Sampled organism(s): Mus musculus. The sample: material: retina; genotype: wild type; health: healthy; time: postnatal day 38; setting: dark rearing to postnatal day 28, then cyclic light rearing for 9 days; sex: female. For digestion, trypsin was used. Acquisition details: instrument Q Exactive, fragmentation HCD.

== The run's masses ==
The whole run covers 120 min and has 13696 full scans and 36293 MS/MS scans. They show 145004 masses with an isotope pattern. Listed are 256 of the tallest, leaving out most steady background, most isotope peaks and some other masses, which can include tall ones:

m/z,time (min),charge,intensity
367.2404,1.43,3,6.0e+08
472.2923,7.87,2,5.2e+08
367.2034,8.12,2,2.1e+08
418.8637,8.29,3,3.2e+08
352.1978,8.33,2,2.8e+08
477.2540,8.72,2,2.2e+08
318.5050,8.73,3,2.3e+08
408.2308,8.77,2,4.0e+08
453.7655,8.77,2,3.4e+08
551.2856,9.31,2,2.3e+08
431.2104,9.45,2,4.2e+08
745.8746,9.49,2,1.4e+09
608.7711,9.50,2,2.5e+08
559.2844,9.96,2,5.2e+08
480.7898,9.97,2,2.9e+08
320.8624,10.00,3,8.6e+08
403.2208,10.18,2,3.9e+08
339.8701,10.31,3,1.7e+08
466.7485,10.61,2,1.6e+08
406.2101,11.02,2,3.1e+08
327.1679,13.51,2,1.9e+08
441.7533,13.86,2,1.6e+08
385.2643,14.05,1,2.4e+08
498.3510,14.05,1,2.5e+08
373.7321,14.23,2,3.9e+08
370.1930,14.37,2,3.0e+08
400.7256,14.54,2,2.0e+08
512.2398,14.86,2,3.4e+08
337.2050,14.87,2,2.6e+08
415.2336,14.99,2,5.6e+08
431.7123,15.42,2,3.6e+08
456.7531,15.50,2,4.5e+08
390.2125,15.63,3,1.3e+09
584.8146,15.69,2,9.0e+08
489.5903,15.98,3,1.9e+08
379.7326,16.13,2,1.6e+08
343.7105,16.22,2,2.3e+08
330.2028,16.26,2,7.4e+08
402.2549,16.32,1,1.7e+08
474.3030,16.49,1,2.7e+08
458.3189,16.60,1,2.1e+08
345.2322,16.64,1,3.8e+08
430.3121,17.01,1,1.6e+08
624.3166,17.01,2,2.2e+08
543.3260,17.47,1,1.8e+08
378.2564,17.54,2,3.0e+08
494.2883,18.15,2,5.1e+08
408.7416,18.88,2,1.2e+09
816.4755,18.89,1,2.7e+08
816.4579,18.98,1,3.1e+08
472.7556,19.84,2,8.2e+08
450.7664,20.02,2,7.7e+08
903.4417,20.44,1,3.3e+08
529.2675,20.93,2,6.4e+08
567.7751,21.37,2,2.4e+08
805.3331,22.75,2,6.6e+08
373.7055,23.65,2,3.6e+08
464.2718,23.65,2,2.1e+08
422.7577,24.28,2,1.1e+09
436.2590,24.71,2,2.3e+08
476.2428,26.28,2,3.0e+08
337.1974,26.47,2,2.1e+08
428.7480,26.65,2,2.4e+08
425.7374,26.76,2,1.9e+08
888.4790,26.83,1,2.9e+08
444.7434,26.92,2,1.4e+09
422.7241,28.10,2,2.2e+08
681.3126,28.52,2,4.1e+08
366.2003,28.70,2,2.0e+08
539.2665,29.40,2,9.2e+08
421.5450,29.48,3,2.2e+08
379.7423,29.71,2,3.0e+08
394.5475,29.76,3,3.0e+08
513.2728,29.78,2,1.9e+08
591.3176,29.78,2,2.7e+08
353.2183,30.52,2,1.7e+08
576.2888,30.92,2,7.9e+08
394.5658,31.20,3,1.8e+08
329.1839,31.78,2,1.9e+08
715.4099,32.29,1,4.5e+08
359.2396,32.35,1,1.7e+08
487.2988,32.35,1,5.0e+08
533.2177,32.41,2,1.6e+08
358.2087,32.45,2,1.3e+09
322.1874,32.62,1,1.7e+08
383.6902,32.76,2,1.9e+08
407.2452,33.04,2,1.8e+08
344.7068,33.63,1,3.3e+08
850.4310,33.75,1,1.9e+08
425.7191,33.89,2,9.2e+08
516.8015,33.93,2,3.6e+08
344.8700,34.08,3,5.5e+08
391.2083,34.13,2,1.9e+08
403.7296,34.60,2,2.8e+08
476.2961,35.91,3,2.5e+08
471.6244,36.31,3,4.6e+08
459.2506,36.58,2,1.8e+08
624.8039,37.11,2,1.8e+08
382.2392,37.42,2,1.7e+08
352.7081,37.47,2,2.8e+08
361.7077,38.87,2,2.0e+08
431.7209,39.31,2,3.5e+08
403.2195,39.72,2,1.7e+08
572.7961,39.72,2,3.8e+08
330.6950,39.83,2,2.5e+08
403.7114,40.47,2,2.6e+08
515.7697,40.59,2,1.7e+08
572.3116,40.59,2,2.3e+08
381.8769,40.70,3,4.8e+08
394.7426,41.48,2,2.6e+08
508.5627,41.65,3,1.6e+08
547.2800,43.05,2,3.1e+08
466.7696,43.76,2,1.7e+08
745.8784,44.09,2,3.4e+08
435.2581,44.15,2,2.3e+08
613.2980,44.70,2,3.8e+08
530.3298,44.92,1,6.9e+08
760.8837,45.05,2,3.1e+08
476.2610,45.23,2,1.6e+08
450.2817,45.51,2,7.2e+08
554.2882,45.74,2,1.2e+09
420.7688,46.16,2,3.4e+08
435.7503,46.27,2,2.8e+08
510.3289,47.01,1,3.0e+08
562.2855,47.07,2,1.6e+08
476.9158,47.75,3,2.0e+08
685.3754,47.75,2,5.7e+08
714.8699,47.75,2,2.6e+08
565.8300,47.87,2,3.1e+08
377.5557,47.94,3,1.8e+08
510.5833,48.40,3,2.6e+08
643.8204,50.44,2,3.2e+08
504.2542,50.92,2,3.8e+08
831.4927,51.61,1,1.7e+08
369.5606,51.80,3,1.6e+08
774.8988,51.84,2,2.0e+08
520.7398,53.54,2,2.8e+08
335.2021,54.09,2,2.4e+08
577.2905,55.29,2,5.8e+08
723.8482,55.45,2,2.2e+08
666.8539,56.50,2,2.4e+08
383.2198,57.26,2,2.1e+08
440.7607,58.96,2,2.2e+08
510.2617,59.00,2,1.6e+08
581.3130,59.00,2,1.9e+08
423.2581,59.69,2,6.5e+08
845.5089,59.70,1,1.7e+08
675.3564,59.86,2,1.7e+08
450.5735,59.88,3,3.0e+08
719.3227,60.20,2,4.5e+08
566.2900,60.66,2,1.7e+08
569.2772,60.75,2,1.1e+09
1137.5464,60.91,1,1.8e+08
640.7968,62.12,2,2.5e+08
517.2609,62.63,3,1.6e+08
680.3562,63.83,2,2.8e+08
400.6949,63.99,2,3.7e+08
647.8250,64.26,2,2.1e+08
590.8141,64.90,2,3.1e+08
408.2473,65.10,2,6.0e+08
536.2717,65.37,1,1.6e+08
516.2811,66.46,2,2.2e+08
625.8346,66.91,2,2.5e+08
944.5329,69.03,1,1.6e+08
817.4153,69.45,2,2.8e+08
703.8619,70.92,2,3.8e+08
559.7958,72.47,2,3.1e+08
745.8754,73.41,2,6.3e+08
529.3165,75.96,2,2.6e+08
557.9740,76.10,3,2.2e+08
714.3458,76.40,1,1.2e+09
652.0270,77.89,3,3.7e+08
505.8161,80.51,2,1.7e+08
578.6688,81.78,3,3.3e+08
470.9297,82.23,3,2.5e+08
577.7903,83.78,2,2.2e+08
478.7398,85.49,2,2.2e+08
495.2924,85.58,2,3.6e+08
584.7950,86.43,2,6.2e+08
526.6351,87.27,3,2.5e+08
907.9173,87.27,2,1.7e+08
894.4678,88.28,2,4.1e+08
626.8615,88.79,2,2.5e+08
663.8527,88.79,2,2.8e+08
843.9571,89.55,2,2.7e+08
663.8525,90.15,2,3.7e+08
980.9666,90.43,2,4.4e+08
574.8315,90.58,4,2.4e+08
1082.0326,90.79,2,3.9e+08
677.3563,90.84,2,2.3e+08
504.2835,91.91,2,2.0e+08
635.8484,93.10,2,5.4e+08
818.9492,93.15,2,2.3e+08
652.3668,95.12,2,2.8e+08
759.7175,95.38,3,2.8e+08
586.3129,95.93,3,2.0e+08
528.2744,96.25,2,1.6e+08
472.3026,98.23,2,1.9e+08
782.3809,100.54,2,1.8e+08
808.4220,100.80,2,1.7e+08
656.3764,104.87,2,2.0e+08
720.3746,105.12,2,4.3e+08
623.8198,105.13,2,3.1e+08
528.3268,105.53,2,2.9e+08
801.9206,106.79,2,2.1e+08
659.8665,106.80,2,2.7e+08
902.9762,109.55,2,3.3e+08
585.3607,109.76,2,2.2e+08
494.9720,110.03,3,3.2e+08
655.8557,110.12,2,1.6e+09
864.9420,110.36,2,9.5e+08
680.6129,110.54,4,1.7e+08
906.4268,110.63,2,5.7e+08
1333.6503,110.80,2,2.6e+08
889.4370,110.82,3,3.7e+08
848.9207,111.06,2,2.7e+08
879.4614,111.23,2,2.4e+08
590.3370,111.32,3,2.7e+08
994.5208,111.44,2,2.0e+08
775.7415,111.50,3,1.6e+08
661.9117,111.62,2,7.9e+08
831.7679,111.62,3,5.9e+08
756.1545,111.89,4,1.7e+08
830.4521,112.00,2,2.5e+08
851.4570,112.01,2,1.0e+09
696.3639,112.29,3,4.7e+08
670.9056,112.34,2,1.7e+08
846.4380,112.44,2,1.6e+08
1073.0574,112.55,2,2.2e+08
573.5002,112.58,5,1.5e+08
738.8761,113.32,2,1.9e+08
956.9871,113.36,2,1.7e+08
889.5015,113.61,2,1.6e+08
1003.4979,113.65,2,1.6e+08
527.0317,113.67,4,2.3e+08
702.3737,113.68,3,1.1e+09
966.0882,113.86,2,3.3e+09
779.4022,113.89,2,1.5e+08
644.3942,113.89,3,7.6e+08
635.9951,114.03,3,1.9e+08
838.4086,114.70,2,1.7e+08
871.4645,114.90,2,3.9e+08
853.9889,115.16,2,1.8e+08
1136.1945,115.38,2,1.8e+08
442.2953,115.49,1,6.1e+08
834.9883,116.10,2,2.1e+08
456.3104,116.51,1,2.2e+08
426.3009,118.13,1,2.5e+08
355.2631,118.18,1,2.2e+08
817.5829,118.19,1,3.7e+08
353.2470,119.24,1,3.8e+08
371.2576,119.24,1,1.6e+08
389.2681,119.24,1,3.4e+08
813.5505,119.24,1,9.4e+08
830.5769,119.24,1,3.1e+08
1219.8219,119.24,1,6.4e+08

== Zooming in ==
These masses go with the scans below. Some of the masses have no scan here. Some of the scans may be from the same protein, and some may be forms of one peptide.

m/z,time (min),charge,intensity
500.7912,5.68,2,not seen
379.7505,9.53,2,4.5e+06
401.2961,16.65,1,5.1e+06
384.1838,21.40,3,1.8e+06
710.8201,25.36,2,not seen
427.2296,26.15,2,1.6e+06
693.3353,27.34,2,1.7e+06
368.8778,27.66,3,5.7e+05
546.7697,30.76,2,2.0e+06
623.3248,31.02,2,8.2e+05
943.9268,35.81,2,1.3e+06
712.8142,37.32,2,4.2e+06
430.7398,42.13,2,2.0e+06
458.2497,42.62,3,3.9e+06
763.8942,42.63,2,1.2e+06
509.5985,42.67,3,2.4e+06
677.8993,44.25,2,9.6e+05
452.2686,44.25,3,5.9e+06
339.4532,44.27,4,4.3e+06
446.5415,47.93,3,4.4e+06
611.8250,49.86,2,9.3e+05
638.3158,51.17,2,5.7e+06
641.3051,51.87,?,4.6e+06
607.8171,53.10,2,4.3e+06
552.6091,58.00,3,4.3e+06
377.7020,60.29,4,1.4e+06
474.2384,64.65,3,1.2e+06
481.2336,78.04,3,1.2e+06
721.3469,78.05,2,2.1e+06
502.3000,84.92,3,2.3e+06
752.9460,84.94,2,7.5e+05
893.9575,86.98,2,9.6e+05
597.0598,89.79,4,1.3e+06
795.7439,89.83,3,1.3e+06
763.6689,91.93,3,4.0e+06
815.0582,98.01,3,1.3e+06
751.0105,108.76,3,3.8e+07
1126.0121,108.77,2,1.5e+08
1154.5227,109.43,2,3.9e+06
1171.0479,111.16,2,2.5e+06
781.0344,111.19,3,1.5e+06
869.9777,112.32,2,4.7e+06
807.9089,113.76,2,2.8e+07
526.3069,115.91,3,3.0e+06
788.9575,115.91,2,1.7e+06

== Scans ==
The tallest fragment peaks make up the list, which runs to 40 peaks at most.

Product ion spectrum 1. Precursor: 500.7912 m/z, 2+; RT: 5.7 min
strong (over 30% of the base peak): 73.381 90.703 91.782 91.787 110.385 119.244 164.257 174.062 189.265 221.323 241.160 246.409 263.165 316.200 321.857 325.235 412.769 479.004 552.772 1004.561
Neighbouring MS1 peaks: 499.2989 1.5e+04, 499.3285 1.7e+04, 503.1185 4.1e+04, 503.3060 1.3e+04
Identified fragments: no assignments
Best match: no confident match

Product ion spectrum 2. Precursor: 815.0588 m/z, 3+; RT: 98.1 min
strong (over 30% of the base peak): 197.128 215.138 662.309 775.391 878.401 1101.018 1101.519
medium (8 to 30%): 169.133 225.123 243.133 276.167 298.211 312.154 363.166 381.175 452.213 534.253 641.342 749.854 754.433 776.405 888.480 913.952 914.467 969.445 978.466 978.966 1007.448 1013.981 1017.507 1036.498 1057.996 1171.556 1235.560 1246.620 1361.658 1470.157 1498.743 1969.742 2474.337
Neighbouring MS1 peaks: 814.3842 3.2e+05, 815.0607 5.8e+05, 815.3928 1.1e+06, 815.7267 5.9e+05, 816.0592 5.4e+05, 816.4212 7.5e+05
Identified fragments: {"215.138": "a2+", "225.123": "b2-H2O+", "243.133": "b2+", "276.167": "y2+", "312.154": "b3-H2O+", "534.253": "y4+", "662.309": "y5+", "749.854": "y12++", "775.391": "y6+", "888.480": "y7+", "913.952": "y15++", "969.445": "y16-H2O++", "978.466": "y16++", "978.966": "y16++ isotope", "1013.981": "y17++", "1017.507": "y8+", "1101.018": "y19++", "1101.519": "y19++ isotope", "1246.620": "y10+", "1361.658": "y11+"}
Best match: ELSSAESQLHDTQELLQEETR
Confidence: 99%
Protein: Myosin-14 (Myh14, Q6URW6)

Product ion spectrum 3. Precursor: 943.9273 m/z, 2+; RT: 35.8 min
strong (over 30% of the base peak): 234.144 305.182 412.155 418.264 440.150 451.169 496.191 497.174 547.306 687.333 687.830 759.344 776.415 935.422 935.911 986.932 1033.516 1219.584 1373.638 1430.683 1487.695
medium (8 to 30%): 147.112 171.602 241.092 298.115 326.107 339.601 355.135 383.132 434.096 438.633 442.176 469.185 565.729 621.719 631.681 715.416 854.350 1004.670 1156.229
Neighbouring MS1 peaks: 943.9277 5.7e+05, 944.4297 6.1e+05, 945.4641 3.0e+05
Identified fragments: no assignments
Best match: none found

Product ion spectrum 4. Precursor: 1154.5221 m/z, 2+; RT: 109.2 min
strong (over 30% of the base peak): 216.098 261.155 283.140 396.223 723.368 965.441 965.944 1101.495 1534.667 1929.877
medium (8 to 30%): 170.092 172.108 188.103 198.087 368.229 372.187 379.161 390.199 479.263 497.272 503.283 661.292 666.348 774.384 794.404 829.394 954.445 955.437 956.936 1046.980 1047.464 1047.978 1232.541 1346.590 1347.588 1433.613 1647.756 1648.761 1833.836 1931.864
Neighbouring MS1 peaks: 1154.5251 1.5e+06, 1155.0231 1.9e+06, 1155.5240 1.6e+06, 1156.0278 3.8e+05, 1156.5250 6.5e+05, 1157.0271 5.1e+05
Identified fragments: {"188.103": "a2+", "198.087": "b2-H2O+", "216.098": "b2+", "261.155": "y3+", "283.140": "int(PGQ)", "372.187": "y4-H2O+", "379.161": "b3+", "390.199": "y4+", "396.223": "int(PGQI)", "497.272": "int(PGQIT)", "503.283": "y5+", "661.292": "b6+", "666.348": "y6+", "723.368": "y7+", "774.384": "b7+", "794.404": "y8+", "954.445": "y9+", "956.936": "y18-NH3++", "965.441": "y18++", "965.944": "y18++ isotope", "1046.980": "y19++", "1101.495": "y10+", "1232.541": "y11+", "1346.590": "y12+", "1347.588": "y12+ isotope", "1433.613": "y13+", "1534.667": "y14+", "1647.756": "y15+", "1648.761": "y15+ isotope", "1929.877": "y18+"}
Best match: [+57.0215]-SAYPGQITSNMFC[+57.0215]AGYLEGGK
Confidence: 70%
Next best: something else (30%)
Protein: Serine protease 1 (PRSS1, P00760, Bos taurus), a common contaminant, if the peptide is right

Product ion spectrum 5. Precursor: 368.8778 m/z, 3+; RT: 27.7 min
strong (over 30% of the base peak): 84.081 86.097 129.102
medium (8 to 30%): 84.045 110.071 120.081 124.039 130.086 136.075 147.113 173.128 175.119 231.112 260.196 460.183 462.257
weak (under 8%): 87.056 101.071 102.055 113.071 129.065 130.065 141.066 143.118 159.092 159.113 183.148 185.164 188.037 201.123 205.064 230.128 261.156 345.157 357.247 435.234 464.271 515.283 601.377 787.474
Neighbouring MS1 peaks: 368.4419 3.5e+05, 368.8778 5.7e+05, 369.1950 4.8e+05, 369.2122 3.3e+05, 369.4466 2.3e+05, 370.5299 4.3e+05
Identified fragments: {"84.081": "Imm-K-NH3", "86.097": "Imm-L/I", "87.056": "Imm-N", "129.102": "y1-H2O+", "130.086": "y1-NH3+", "143.118": "a2+", "147.113": "y1+", "601.377": "y5+", "787.474": "y7+"}
Best match: IGM[+15.9949]SVNALRK
Confidence: 90%
Protein: Transcription elongation factor A protein 1 (Tcea1, P10711)

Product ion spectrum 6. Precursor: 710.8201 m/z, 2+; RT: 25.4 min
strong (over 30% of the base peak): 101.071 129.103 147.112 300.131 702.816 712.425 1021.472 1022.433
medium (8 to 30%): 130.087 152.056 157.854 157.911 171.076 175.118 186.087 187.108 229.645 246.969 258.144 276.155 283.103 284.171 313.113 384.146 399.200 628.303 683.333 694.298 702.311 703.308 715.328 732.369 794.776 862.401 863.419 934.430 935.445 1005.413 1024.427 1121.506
Identified fragments: {"101.071": "Imm-Q", "129.103": "y1-H2O+", "130.087": "y1-NH3+", "147.112": "y1+", "186.087": "int(GQ)", "283.103": "b3-NH3+", "284.171": "y2+", "300.131": "b3+", "399.200": "b4+", "628.303": "y5+", "702.311": "precursor-NH3++", "715.328": "y6+", "862.401": "y7+", "1005.413": "b9-NH3+", "1022.433": "b9+", "1121.506": "y9+"}
Best match: NGQVC[+57.0215]FSTQDHK
Confidence: 99%
Protein: Protein phosphatase 1B (Ppm1b, P36993)

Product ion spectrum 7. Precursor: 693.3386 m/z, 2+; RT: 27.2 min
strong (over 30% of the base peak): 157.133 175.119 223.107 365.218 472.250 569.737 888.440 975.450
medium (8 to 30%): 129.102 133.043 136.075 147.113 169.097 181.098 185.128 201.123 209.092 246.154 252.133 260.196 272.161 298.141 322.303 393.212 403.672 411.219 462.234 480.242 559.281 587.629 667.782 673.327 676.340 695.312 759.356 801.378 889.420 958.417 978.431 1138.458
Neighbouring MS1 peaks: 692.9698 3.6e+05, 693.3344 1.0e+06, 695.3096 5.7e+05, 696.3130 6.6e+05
Identified fragments: {"175.119": "y1+", "209.092": "b2-H2O+", "246.154": "y2+", "272.161": "int(AIS)", "298.141": "b3+", "393.212": "b4-H2O+", "411.219": "b4+", "472.250": "y4+", "480.242": "b5-H2O+", "559.281": "y5+", "673.327": "y6+", "801.378": "y7+", "958.417": "y9-NH3+", "975.450": "y9+"}
Best match: EPAISSQNSPEAR
Confidence: 99%
Protein: Transcription elongation factor A protein 1 (Tcea1, P10711)

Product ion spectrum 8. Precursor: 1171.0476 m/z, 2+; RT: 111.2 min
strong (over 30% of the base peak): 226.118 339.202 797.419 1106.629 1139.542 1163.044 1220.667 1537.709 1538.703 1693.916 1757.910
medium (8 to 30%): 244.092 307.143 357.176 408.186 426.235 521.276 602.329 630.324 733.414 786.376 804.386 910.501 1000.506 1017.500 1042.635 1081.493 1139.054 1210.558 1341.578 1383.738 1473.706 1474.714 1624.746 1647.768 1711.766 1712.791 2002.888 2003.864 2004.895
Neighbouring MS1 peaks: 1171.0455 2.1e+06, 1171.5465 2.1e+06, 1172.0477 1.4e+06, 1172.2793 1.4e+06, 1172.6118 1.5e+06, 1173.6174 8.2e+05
Identified fragments: {"226.118": "b2+", "307.143": "y2+", "339.202": "b3+", "408.186": "y3+", "426.235": "b4+", "521.276": "y4+", "602.329": "a6+", "630.324": "b6+", "786.376": "b8-H2O+", "804.386": "b8+", "1000.506": "b10+", "1017.500": "y9-CH4SO+", "1081.493": "y9+", "1210.558": "y10+", "1341.578": "y11+", "1473.706": "y13-CH4SO+", "1474.714": "y13-CH4SO+ isotope", "1537.709": "y13+", "1538.703": "y13+ isotope", "1624.746": "y14+", "1647.768": "y15-CH4SO+", "1711.766": "y15+", "2002.888": "y18+"}
Best match: PQISGFSSPVMEGDLM[+15.9949]QLTC[+57.0215]K
Confidence: 99%
Protein: Cell adhesion molecule 2 (Cadm2, Q8BLQ9)

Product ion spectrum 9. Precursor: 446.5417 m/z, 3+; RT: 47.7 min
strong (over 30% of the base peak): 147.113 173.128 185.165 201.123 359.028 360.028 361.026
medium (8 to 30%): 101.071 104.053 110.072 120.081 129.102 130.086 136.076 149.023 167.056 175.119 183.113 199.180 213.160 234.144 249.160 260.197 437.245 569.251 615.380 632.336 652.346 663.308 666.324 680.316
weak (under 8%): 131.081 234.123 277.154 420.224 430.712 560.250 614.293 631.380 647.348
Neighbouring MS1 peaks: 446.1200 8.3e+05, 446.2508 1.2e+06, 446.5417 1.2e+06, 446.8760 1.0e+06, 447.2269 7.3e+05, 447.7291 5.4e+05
Identified fragments: {"129.102": "y1-H2O+", "130.086": "y1-NH3+", "147.113": "y1+", "173.128": "a2+", "183.113": "b2-H2O+", "201.123": "b2+", "560.250": "y11-H2O++", "569.251": "y11++"}
Best match: LSASDAGVSGC[+57.0215]WK
Confidence: 60%
Next best: something else (40%)
Protein: Htf9-c protein (Htf9-c, P70220), if the peptide is right

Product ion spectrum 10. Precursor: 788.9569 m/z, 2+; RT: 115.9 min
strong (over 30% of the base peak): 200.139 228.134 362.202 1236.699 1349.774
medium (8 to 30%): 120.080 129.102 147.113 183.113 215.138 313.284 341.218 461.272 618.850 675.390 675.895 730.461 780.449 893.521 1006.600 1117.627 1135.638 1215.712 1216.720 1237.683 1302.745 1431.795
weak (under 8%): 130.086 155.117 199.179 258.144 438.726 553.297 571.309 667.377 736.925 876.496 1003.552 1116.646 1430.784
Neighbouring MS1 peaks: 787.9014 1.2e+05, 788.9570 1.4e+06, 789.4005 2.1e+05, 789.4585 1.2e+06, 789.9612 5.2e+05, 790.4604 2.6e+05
Identified fragments: {"129.102": "y1-H2O+", "130.086": "y1-NH3+", "147.113": "y1+", "200.139": "a2+", "215.138": "int(LT)", "228.134": "b2+", "258.144": "y2-NH3+", "341.218": "b3+", "362.202": "y3+", "461.272": "y4+", "553.297": "b5-H2O+", "571.309": "b5+", "618.850": "y10++", "667.377": "b6-NH3+", "675.390": "y11++", "675.895": "y11++ isotope", "730.461": "y6+", "780.449": "precursor-NH3++", "876.496": "y7-NH3+", "893.521": "y7+", "1003.552": "b8+", "1006.600": "y8+", "1116.646": "b9+", "1117.627": "y9-H2O+", "1135.638": "y9+", "1215.712": "b10+", "1216.720": "b10+ isotope", "1236.699": "y10+", "1302.745": "b11+", "1349.774": "y11+", "1430.784": "b12+", "1431.795": "b12+ isotope"}
Best match: NILTEIYRIVSQK
Confidence: 99%
Protein: Ras-related protein Rab-11B (Rab11b, P46638)

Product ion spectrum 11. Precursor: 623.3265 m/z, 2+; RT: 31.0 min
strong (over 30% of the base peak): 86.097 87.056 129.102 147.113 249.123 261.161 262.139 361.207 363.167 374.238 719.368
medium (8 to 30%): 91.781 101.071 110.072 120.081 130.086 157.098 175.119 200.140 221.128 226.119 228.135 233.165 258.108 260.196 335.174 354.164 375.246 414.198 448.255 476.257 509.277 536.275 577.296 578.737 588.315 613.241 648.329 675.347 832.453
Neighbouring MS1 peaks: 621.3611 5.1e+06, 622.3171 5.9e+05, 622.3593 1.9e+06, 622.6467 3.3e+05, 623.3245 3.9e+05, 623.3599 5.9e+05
Identified fragments: {"86.097": "Imm-L/I", "101.071": "Imm-Q", "129.102": "a2+", "130.086": "y1-NH3+", "147.113": "y1+", "157.098": "b2+", "414.198": "b4+", "509.277": "b5-H2O+", "536.275": "y10-H2O++", "577.296": "y5+", "648.329": "y6+", "719.368": "y7+", "832.453": "y8+"}
Best match: GVQELAASSQQK
Confidence: 99%
Protein: Calcium-binding and coiled-coil domain-containing protein 1 (Calcoco1, Q8CGU1)

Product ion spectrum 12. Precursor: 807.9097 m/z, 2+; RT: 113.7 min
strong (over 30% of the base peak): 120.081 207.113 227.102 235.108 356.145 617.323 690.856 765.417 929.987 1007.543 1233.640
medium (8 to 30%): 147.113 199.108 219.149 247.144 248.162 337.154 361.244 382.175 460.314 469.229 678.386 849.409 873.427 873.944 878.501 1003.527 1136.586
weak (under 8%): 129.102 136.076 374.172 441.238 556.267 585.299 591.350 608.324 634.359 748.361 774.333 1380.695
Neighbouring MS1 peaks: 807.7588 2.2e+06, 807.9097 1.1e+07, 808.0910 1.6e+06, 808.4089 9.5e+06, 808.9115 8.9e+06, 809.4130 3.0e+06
Identified fragments: {"120.081": "Imm-F", "129.102": "y1-H2O+", "147.113": "y1+", "199.108": "int(PE-CO)", "207.113": "a2+", "227.102": "int(PE)", "235.108": "b2+", "248.162": "y2+", "356.145": "int(PEE)", "361.244": "y3+", "374.172": "int(FPE)", "382.175": "b3+", "460.314": "y4+", "469.229": "int(PEEI)", "591.350": "y5+", "608.324": "y11-H2O++", "617.323": "y11++", "678.386": "y6+", "690.856": "y12++", "765.417": "y7+", "878.501": "y8+", "1007.543": "y9+", "1136.586": "y10+", "1233.640": "y11+", "1380.695": "y12+"}
Best match: SFFPEEISSMVLTK
Confidence: 99%
Protein: Heat shock 70 kDa protein 1A (Hspa1a, Q61696) (or a close relative)

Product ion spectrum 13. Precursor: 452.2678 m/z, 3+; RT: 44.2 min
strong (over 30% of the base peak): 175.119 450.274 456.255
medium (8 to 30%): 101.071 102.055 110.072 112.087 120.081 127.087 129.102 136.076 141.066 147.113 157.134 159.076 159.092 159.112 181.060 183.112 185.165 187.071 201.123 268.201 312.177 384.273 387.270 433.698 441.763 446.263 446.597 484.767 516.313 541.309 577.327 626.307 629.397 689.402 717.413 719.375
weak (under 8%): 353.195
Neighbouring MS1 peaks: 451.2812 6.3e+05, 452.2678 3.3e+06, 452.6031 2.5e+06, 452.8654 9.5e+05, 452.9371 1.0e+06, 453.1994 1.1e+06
Identified fragments: {"102.055": "Imm-E", "112.087": "Imm-R-NH3", "157.134": "a2+", "175.119": "y1+", "387.270": "y3+", "441.763": "y7-NH3++", "446.263": "precursor-H2O+++", "446.597": "precursor-NH3+++", "450.274": "y7++", "456.255": "b4+", "484.767": "b8++", "516.313": "y4+", "541.309": "b9++", "577.327": "y9-NH3++", "629.397": "y5+"}
Best match: ALRDNRIELVR
Confidence: 99%
Protein: Cell adhesion molecule 2 (Cadm2, Q8BLQ9)

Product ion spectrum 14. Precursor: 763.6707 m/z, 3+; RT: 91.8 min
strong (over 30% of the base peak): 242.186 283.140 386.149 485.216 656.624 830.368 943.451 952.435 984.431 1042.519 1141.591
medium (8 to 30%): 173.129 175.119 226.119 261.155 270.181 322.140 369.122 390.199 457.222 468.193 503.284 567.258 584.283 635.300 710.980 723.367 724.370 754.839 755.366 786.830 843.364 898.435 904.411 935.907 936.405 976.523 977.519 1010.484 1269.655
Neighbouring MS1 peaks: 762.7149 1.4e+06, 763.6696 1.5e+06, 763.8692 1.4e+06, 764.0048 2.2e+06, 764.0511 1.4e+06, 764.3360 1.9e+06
Identified fragments: no assignments
Best match: unknown

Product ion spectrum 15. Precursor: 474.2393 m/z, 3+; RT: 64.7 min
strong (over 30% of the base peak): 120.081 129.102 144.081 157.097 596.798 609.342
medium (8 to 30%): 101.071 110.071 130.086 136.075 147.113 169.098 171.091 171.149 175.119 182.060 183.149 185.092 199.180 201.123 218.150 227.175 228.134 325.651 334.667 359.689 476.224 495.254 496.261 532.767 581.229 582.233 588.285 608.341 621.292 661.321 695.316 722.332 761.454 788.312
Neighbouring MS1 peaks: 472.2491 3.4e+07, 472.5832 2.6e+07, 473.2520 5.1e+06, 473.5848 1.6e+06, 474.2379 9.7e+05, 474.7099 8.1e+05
Identified fragments: {"101.071": "Imm-Q", "175.119": "y1+", "201.123": "a2+", "476.224": "y7++", "532.767": "y8++", "588.285": "y9-NH3++", "596.798": "y9++", "661.321": "y10++"}
Best match: VEQLMEWSSRR
Confidence: 99%
Protein: Dolichyl-diphosphooligosaccharide--protein glycosyltransferase subunit TUSC3 (Tusc3, Q8BTV1)

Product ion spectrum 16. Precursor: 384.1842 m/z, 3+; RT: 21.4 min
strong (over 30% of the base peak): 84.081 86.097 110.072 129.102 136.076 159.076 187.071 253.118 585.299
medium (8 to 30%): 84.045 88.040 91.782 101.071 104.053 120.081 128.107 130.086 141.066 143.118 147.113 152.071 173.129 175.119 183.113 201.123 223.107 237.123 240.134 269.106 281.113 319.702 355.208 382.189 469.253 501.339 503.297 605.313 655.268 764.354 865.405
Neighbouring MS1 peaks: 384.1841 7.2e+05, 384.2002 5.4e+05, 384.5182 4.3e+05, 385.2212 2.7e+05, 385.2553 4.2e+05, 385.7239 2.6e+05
Identified fragments: no assignments
Best match: no peptide assigned

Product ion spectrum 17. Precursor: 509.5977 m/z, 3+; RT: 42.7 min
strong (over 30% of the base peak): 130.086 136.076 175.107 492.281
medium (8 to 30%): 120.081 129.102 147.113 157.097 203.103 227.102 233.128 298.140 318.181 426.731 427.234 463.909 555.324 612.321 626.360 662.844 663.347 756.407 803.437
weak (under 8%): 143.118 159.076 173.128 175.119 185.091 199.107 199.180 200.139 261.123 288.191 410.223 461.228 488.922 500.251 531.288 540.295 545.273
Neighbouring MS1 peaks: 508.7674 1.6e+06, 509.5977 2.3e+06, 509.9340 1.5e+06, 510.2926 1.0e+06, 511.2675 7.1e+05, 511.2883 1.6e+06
Identified fragments: {"129.102": "y1-H2O+", "130.086": "y1-NH3+", "136.076": "Imm-Y", "147.113": "y1+", "175.107": "a2+", "185.091": "b2-H2O+", "203.103": "b2+", "531.288": "y9-H2O++", "540.295": "y9++", "612.321": "y11++", "662.844": "y12++", "663.347": "y12++ isotope", "803.437": "y7+"}
Best match: TTTGSYIANRVTDK
Confidence: 90%
Protein: Proteasome subunit beta type-6 (Psmb6, Q60692)

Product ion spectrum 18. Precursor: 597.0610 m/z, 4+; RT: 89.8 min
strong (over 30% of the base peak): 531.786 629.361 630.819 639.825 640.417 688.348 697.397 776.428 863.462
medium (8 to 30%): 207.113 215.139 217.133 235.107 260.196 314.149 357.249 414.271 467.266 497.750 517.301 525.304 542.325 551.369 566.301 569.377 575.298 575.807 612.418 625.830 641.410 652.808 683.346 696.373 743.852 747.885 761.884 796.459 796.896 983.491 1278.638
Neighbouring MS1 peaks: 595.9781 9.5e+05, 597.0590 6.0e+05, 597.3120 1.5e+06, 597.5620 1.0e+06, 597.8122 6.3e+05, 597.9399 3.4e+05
Identified fragments: {"207.113": "int(FS-CO)", "235.107": "int(FS)", "260.196": "y2+", "357.249": "y3+", "414.271": "y4+", "467.266": "b9++", "525.304": "y5-NH3+", "531.786": "b10++", "542.325": "y5+", "566.301": "b11-H2O++", "575.298": "b11++", "629.361": "y6+", "630.819": "b12-H2O++", "639.825": "b12++", "688.348": "b13++", "697.397": "b7+", "761.884": "b14++", "776.428": "y7+", "796.459": "b8+", "863.462": "y8+", "1278.638": "b12+"}
Best match: IRGAALDVHESEPFSFSQGPLK
Confidence: 99%
Protein: C-terminal-binding protein 1 (Ctbp1, O88712)

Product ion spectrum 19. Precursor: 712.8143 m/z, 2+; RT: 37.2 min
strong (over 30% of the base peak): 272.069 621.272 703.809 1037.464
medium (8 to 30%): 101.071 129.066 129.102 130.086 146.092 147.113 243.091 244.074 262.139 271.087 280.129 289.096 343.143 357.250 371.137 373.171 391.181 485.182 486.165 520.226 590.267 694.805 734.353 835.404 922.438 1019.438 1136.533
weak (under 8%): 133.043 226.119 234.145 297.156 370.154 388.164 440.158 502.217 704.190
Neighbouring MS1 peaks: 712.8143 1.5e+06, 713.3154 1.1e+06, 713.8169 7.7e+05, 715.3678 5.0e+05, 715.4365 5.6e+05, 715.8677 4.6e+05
Identified fragments: {"101.071": "a1+", "129.102": "y1-H2O+", "130.086": "y1-NH3+", "133.043": "Imm-C(cam)", "147.113": "y1+", "262.139": "y2+", "271.087": "b2-H2O+", "272.069": "b2-NH3+", "289.096": "b2+", "370.154": "b3-H2O+", "371.137": "b3-NH3+", "373.171": "y3-H2O+", "388.164": "b3+", "391.181": "y3+", "485.182": "b4-H2O+", "486.165": "b4-NH3+", "502.217": "y4-H2O+", "520.226": "y4+", "621.272": "y5+", "703.809": "precursor-H2O++", "734.353": "y6+", "835.404": "y7+", "922.438": "y8+", "1037.464": "y9+", "1136.533": "y10+"}
Best match: QC[+57.0215]VDSTLTEEDK
Confidence: 99%
Protein: ABPA20 (Scgb1b20, E9PWZ2)

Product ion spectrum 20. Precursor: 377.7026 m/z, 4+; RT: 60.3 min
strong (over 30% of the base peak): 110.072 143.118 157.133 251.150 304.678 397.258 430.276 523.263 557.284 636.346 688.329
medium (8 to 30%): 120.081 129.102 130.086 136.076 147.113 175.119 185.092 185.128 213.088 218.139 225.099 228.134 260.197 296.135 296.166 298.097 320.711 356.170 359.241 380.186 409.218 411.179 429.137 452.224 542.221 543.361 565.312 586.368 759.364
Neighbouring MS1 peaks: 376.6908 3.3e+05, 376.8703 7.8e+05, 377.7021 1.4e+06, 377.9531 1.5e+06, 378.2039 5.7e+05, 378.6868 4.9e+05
Identified fragments: {"110.072": "Imm-H", "129.102": "y1-H2O+", "130.086": "y1-NH3+", "147.113": "y1+", "157.133": "a2+", "185.128": "b2+", "225.099": "int(SH)", "228.134": "int(LN)", "251.150": "int(HL)", "260.197": "y2+", "296.135": "int(ASH)", "298.097": "int(C[+57.0215]H)", "380.186": "y6++", "397.258": "y3+", "409.218": "b4+", "411.179": "int(C[+57.0215]HL)", "429.137": "int(MC[+57.0215]H)", "452.224": "int(SHLN)", "542.221": "int(MC[+57.0215]HL)", "557.284": "y4+", "636.346": "b6+", "688.329": "y5+", "759.364": "y6+"}
Best match: LASHLNLAMC[+57.0215]HLK
Confidence: 99%
Protein: Peptidyl-prolyl cis-trans isomerase FKBP4 (Fkbp4, P30416)

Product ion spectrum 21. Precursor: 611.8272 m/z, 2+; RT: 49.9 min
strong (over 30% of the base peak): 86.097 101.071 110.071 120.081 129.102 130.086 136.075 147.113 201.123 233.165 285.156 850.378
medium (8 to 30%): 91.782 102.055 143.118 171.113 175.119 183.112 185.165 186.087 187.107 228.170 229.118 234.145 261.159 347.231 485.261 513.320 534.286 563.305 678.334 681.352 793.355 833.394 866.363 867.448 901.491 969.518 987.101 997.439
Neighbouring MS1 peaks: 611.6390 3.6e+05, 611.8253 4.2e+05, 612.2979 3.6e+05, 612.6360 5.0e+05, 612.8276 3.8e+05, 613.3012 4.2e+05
Identified fragments: {"101.071": "Imm-Q", "120.081": "Imm-F", "129.102": "a2+", "130.086": "y1-NH3+", "147.113": "y1+", "187.107": "y2-NH3+", "285.156": "b3+", "534.286": "y6+", "681.352": "y7+", "867.448": "y9+"}
Best match: VGQASVFTAASGK
Confidence: 90%
Protein: Retinitis pigmentosa 1-like 1 protein (Rp1l1, Q8CGM2)

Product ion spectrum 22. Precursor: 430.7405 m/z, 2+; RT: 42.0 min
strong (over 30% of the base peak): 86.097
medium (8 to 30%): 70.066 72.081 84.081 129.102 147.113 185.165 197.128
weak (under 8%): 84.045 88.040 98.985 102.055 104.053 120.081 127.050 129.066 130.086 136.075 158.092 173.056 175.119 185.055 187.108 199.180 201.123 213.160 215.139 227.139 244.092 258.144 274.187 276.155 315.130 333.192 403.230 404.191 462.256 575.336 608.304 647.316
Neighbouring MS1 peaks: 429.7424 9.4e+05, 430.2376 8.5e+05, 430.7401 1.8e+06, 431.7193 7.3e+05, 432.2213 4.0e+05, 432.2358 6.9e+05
Identified fragments: {"72.081": "Imm-V", "84.045": "Imm-E-H2O", "84.081": "Imm-K-NH3", "86.097": "Imm-L/I", "88.040": "Imm-D", "102.055": "Imm-E", "129.102": "y1-H2O+", "130.086": "y1-NH3+", "147.113": "y1+", "173.056": "b2+", "187.108": "int(SV)", "201.123": "int(IS)", "258.144": "a3+", "276.155": "y2+", "462.256": "y4+", "575.336": "y5+"}
Best match: GDIISVEK
Confidence: 99%
Protein: Integrin-linked kinase-associated serine/threonine phosphatase 2C (Ilkap, Q8R0F6)

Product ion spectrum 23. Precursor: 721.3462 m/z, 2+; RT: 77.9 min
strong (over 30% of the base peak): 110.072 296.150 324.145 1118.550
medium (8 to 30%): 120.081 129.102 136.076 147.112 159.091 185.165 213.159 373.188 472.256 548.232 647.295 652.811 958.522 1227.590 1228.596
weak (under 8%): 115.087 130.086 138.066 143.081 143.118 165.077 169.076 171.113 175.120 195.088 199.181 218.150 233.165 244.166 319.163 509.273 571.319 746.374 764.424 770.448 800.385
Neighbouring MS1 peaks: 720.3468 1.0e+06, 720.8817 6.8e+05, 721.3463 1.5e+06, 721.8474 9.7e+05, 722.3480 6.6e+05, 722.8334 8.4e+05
Identified fragments: {"110.072": "Imm-H", "120.081": "Imm-F", "129.102": "y1-H2O+", "130.086": "y1-NH3+", "147.112": "y1+", "159.091": "Imm-W", "296.150": "a2+", "319.163": "y3+", "324.145": "b2+", "373.188": "int(PFQ)", "472.256": "int(PFQV)", "548.232": "y5+", "647.295": "y6+", "652.811": "y11++", "746.374": "y7+", "1118.550": "y10+"}
Best match: HWPFQVVNDGDK
Confidence: 99%
Protein: Heat shock 70 kDa protein 1A (Hspa1a, Q61696) (or a close relative)

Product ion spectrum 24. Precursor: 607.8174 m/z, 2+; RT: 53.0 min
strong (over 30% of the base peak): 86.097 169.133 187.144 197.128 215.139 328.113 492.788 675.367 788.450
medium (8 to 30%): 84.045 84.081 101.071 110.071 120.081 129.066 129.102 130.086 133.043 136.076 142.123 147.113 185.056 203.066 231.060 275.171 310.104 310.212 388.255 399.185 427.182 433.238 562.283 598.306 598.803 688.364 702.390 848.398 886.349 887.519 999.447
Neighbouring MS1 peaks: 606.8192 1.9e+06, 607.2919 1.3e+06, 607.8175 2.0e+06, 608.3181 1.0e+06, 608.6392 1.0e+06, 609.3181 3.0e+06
Identified fragments: {"84.045": "Imm-E-H2O", "84.081": "Imm-K-NH3", "86.097": "Imm-L/I", "129.102": "y1-H2O+", "130.086": "y1-NH3+", "147.113": "y1+", "169.133": "int(PV-CO)", "197.128": "int(PV)", "203.066": "a2+", "231.060": "b2+", "310.104": "b3-H2O+", "310.212": "int(PVI)", "328.113": "b3+", "399.185": "a4+", "427.182": "b4+", "433.238": "y4+", "492.788": "y9++", "562.283": "y5+", "675.367": "y6+", "788.450": "y7+", "887.519": "y8+"}
Best match: DDPVILENTAK
Confidence: 99%
Protein: ABPA20 (Scgb1b20, E9PWZ2)

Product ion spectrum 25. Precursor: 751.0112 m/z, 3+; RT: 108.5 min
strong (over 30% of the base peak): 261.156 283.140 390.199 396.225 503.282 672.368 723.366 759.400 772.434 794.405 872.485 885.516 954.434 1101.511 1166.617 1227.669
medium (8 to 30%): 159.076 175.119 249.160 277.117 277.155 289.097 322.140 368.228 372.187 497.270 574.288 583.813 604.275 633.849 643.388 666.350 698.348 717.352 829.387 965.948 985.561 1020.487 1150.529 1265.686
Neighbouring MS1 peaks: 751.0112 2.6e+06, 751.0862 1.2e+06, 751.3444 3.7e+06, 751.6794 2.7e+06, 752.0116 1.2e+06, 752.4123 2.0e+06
Identified fragments: {"159.076": "b2+", "249.160": "int(YL-CO)", "261.156": "y3+", "277.155": "int(YL)", "283.140": "int(PGQ)", "289.097": "int(C[+57.0215]AG)", "322.140": "b3+", "372.187": "y4-H2O+", "390.199": "y4+", "396.225": "int(PGQI)", "497.270": "int(PGQIT)", "503.282": "y5+", "604.275": "b6+", "666.350": "y6+", "717.352": "b7+", "723.366": "y7+", "794.405": "y8+", "954.434": "y9+", "1101.511": "y10+", "1150.529": "b11+"}
Best match: SAYPGQITSNMFC[+57.0215]AGYLEGGK
Confidence: 99%
Protein: Serine protease 1 (PRSS1, P00760, Bos taurus), a common contaminant

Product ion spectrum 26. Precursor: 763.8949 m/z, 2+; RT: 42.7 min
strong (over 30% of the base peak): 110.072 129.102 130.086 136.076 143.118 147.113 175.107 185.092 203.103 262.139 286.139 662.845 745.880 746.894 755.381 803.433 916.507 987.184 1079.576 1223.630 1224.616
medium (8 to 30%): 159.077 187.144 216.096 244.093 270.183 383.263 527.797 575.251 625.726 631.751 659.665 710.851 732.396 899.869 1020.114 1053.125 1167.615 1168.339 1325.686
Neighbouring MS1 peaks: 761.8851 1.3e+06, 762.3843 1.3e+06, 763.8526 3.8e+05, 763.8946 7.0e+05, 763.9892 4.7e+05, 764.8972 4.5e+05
The same neutral mass as scan 17, at another charge and at about the same time. Recurring here: that scan's b2+, y1+, y7+ and y12++.
Identified fragments: {"129.102": "y1-H2O+", "130.086": "y1-NH3+", "136.076": "Imm-Y", "147.113": "y1+", "159.077": "int(TG)", "175.107": "a2+", "185.092": "b2-H2O+", "203.103": "b2+", "262.139": "y2+", "286.139": "b3-H2O+", "662.845": "y12++", "732.396": "y6+", "755.381": "precursor-NH3++", "803.433": "y7+", "916.507": "y8+", "1079.576": "y9+", "1223.630": "y11+"}
Best match: TTTGSYIANRVTDK
Confidence: 99%
Protein: Proteasome subunit beta type-6 (Psmb6, Q60692)

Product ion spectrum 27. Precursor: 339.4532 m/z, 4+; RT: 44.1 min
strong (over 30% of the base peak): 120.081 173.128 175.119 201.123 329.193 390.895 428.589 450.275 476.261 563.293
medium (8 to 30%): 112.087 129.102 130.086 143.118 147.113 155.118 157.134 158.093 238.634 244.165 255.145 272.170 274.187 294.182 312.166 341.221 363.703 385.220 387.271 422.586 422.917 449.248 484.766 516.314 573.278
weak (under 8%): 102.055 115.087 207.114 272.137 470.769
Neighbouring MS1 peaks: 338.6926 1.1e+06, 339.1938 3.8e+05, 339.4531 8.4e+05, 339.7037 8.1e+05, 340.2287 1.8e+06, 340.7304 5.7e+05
Same neutral mass as scan 13, at another charge and at about the same time. Shared peaks include that scan's b8++, y1+, y3+, y4+ and y7++.
Identified fragments: {"102.055": "Imm-E", "112.087": "Imm-R-NH3", "157.134": "a2+", "158.093": "y1-NH3+", "175.119": "y1+", "272.137": "int(RD)", "274.187": "y2+", "363.703": "b6++", "385.220": "int(LRD)", "387.271": "y3+", "390.895": "y9+++", "428.589": "y10+++", "450.275": "y7++", "484.766": "b8++", "516.314": "y4+"}
Best match: ALRDNRIELVR
Confidence: 99%
Protein: Cell adhesion molecule 2 (Cadm2, Q8BLQ9)

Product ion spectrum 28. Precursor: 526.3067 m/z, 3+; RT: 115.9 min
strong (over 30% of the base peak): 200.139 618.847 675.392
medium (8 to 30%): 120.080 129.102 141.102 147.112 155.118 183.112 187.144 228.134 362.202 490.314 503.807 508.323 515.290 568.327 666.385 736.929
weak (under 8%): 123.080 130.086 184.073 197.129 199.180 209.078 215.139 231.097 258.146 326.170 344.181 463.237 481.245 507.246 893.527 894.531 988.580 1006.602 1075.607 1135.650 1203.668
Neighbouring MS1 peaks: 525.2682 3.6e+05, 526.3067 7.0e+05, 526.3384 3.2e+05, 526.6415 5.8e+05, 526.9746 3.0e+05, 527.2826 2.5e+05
The same neutral mass as scan 10, at another charge and at about the same time. The peaks in common include that scan's b2+, y1+, y3+, y7+, y8+, y9+, y10++ and y11++.
Identified fragments: {"129.102": "y1-H2O+", "130.086": "y1-NH3+", "147.112": "y1+", "187.144": "int(LT-CO)", "197.129": "int(LT-H2O)", "200.139": "a2+", "215.139": "int(LT)", "228.134": "b2+", "231.097": "int(TE)", "258.146": "y2-NH3+", "326.170": "int(LTE-H2O)", "344.181": "int(LTE)", "362.202": "y3+", "503.807": "y8++", "507.246": "int(TEIY)", "568.327": "y9++", "618.847": "y10++", "666.385": "b6-H2O+", "675.392": "y11++", "893.527": "y7+", "894.531": "y7+ isotope", "988.580": "y8-H2O+", "1006.602": "y8+", "1135.650": "y9+"}
Best match: NILTEIYRIVSQK
Confidence: 99%
Protein: Ras-related protein Rab-11B (Rab11b, P46638)

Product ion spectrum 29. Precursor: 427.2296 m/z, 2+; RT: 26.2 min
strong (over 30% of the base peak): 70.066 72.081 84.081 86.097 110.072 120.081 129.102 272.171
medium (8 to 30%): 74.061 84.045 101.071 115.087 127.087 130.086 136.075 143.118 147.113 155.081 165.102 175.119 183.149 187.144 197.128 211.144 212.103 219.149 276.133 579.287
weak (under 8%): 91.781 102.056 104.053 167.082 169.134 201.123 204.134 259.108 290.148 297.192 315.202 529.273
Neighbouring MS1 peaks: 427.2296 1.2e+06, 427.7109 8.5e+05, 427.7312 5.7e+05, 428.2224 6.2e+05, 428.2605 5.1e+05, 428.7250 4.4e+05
Identified fragments: {"70.066": "Imm-P", "86.097": "Imm-L/I", "175.119": "y1+", "212.103": "b3+", "272.171": "y2+", "529.273": "y5+"}
Best match: GGPLAADPR
Confidence: 99%
Protein: Cleavage stimulation factor subunit 2 tau variant (Cstf2t, Q8C7E9)

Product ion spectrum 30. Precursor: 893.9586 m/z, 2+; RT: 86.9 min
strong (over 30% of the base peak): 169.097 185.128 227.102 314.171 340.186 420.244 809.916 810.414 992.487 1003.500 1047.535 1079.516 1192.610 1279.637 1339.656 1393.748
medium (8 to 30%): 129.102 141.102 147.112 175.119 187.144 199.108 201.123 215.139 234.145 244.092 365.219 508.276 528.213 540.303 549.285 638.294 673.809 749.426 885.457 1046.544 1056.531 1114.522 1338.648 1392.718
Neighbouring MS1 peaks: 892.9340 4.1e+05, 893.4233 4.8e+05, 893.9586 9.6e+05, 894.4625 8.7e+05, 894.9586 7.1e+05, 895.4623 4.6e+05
Identified fragments: {"129.102": "y1-H2O+", "141.102": "a2+", "147.112": "y1+", "169.097": "b2+", "199.108": "int(PE-CO)", "201.123": "int(LS)", "227.102": "int(PE)", "234.145": "y2+", "244.092": "int(QD)", "340.186": "int(PEL)", "420.244": "y4+", "508.276": "b5+", "540.303": "int(PELSL)", "549.285": "y5+", "809.916": "y15++", "810.414": "y15++ isotope", "992.487": "y9+", "1079.516": "y10+", "1192.610": "y11+", "1279.637": "y12+", "1392.718": "y13+"}
Best match: PAPELSLSSQDLESVSK
Confidence: 99%
Protein: DNA fragmentation factor subunit alpha (Dffa, O54786)

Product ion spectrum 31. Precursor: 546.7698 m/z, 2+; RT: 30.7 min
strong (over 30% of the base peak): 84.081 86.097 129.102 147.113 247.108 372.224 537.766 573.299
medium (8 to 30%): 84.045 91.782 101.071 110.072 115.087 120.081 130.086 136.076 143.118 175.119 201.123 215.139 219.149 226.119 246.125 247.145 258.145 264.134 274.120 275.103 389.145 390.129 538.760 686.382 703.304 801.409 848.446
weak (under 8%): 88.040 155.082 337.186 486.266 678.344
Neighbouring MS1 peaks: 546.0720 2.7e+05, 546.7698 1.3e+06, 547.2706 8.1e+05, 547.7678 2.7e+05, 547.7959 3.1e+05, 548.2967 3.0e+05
Identified fragments: {"84.045": "Imm-Q-NH3", "84.081": "Imm-K-NH3", "86.097": "Imm-L/I", "88.040": "Imm-D", "101.071": "a1+", "129.102": "y1-H2O+", "130.086": "y1-NH3+", "136.076": "Imm-Y", "147.113": "y1+", "201.123": "int(IS)", "226.119": "int(PQ)", "258.145": "y2-NH3+", "264.134": "a2+", "274.120": "b2-H2O+", "275.103": "b2-NH3+", "372.224": "y3+", "389.145": "b3-H2O+", "390.129": "b3-NH3+", "486.266": "y4+", "537.766": "precursor-H2O++", "573.299": "y5+", "686.382": "y6+", "703.304": "b6-H2O+", "801.409": "y7+"}
Best match: QYDISNPQK
Confidence: 99%
Protein: Methanethiol oxidase (Selenbp1, P17563) (or a close relative)

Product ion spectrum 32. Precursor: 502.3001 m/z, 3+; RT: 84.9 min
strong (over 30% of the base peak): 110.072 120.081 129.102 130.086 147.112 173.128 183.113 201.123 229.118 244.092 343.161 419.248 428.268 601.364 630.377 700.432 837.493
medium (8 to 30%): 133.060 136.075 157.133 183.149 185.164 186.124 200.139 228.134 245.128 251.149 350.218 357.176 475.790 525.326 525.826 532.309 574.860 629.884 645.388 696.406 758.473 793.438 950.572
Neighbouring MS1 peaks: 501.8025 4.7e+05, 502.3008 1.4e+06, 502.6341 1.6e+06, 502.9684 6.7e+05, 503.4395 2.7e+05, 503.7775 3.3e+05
Identified fragments: {"110.072": "Imm-H", "129.102": "y1-H2O+", "130.086": "y1-NH3+", "147.112": "y1+", "200.139": "int(QV-CO)", "201.123": "a2+", "228.134": "int(QV)", "229.118": "b2+", "244.092": "int(DQ)", "251.149": "int(IH)", "343.161": "int(DQV)", "350.218": "int(VIH)", "357.176": "b3+", "419.248": "y8++", "475.790": "y9++", "525.326": "y10++", "525.826": "y10++ isotope", "574.860": "y11++", "601.364": "y6+", "630.377": "y12-NH3++", "696.406": "y13++", "700.432": "y7+", "837.493": "y8+", "950.572": "y9+"}
Best match: LDQVVIHVGALNVK
Confidence: 99%
Protein: N-acetylneuraminate lyase (Npl, Q9DCJ9)

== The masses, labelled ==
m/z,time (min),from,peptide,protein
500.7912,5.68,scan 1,unknown,-
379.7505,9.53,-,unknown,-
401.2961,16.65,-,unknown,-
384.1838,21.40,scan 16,unknown,-
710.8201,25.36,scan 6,NGQVC[+57.0215]FSTQDHK,Ppm1b
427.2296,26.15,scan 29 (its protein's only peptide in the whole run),GGPLAADPR,Cstf2t (rests on one peptide)
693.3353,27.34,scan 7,EPAISSQNSPEAR,Tcea1
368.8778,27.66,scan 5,IGM[+15.9949]SVNALRK,Tcea1
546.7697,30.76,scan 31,QYDISNPQK,Selenbp1 (or a close relative)
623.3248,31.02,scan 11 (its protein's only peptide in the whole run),GVQELAASSQQK,Calcoco1 (rests on one peptide)
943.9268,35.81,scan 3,unknown,-
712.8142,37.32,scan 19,QC[+57.0215]VDSTLTEEDK,Scgb1b20
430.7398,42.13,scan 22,GDIISVEK,Ilkap
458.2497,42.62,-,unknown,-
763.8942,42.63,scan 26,TTTGSYIANRVTDK,Psmb6
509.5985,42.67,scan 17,TTTGSYIANRVTDK,Psmb6
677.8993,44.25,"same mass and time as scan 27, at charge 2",ALRDNRIELVR,Cadm2
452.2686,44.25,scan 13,ALRDNRIELVR,Cadm2
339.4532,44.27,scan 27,ALRDNRIELVR,Cadm2
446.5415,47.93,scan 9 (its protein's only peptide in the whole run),LSASDAGVSGC[+57.0215]WK (uncertain),"Htf9-c, if the peptide is right (rests on one peptide)"
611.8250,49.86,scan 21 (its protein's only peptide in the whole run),VGQASVFTAASGK,Rp1l1 (rests on one peptide)
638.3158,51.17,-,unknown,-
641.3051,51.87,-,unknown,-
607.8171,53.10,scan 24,DDPVILENTAK,Scgb1b20
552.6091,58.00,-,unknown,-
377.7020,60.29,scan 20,LASHLNLAMC[+57.0215]HLK,Fkbp4
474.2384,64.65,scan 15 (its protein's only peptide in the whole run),VEQLMEWSSRR,Tusc3 (rests on one peptide)
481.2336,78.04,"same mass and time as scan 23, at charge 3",HWPFQVVNDGDK,Hspa1a (or a close relative)
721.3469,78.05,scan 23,HWPFQVVNDGDK,Hspa1a (or a close relative)
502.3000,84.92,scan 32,LDQVVIHVGALNVK,Npl
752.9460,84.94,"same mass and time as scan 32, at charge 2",LDQVVIHVGALNVK,Npl
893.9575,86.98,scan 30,PAPELSLSSQDLESVSK,Dffa
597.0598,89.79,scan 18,IRGAALDVHESEPFSFSQGPLK,Ctbp1
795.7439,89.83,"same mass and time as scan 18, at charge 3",IRGAALDVHESEPFSFSQGPLK,Ctbp1
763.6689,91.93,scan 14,unknown,-
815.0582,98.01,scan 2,ELSSAESQLHDTQELLQEETR,Myh14
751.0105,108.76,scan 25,SAYPGQITSNMFC[+57.0215]AGYLEGGK,"PRSS1 of Bos taurus, a contaminant"
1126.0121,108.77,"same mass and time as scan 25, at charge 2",SAYPGQITSNMFC[+57.0215]AGYLEGGK,"PRSS1 of Bos taurus, a contaminant"
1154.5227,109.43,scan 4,[+57.0215]-SAYPGQITSNMFC[+57.0215]AGYLEGGK (uncertain),"PRSS1 of Bos taurus, a contaminant, if the peptide is right"
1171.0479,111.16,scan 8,PQISGFSSPVMEGDLM[+15.9949]QLTC[+57.0215]K,Cadm2
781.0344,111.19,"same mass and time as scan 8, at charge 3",PQISGFSSPVMEGDLM[+15.9949]QLTC[+57.0215]K,Cadm2
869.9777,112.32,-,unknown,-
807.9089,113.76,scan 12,SFFPEEISSMVLTK,Hspa1a (or a close relative)
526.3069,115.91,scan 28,NILTEIYRIVSQK,Rab11b
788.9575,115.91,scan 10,NILTEIYRIVSQK,Rab11b

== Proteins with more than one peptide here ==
- Scans 5 and 7: 2 peptides of Transcription elongation factor A protein 1 (Tcea1, P10711). These scans cover residues 46-55 and 92-104 of its 301 residues.
- Scans 8, 13 and 27: 2 peptides of Cell adhesion molecule 2 (Cadm2, Q8BLQ9). These scans cover residues 71-81 and 127-147 of its 435 residues.
- Scans 12 and 23: 2 peptides of Heat shock 70 kDa protein 1A (Hspa1a, Q61696). These scans cover residues 89-100 and 113-126 of its 641 residues. Each could also come from a close relative.
- Scans 19 and 24: 2 peptides of ABPA20 (Scgb1b20, E9PWZ2). These scans cover residues 53-63 and 66-77 of its 93 residues.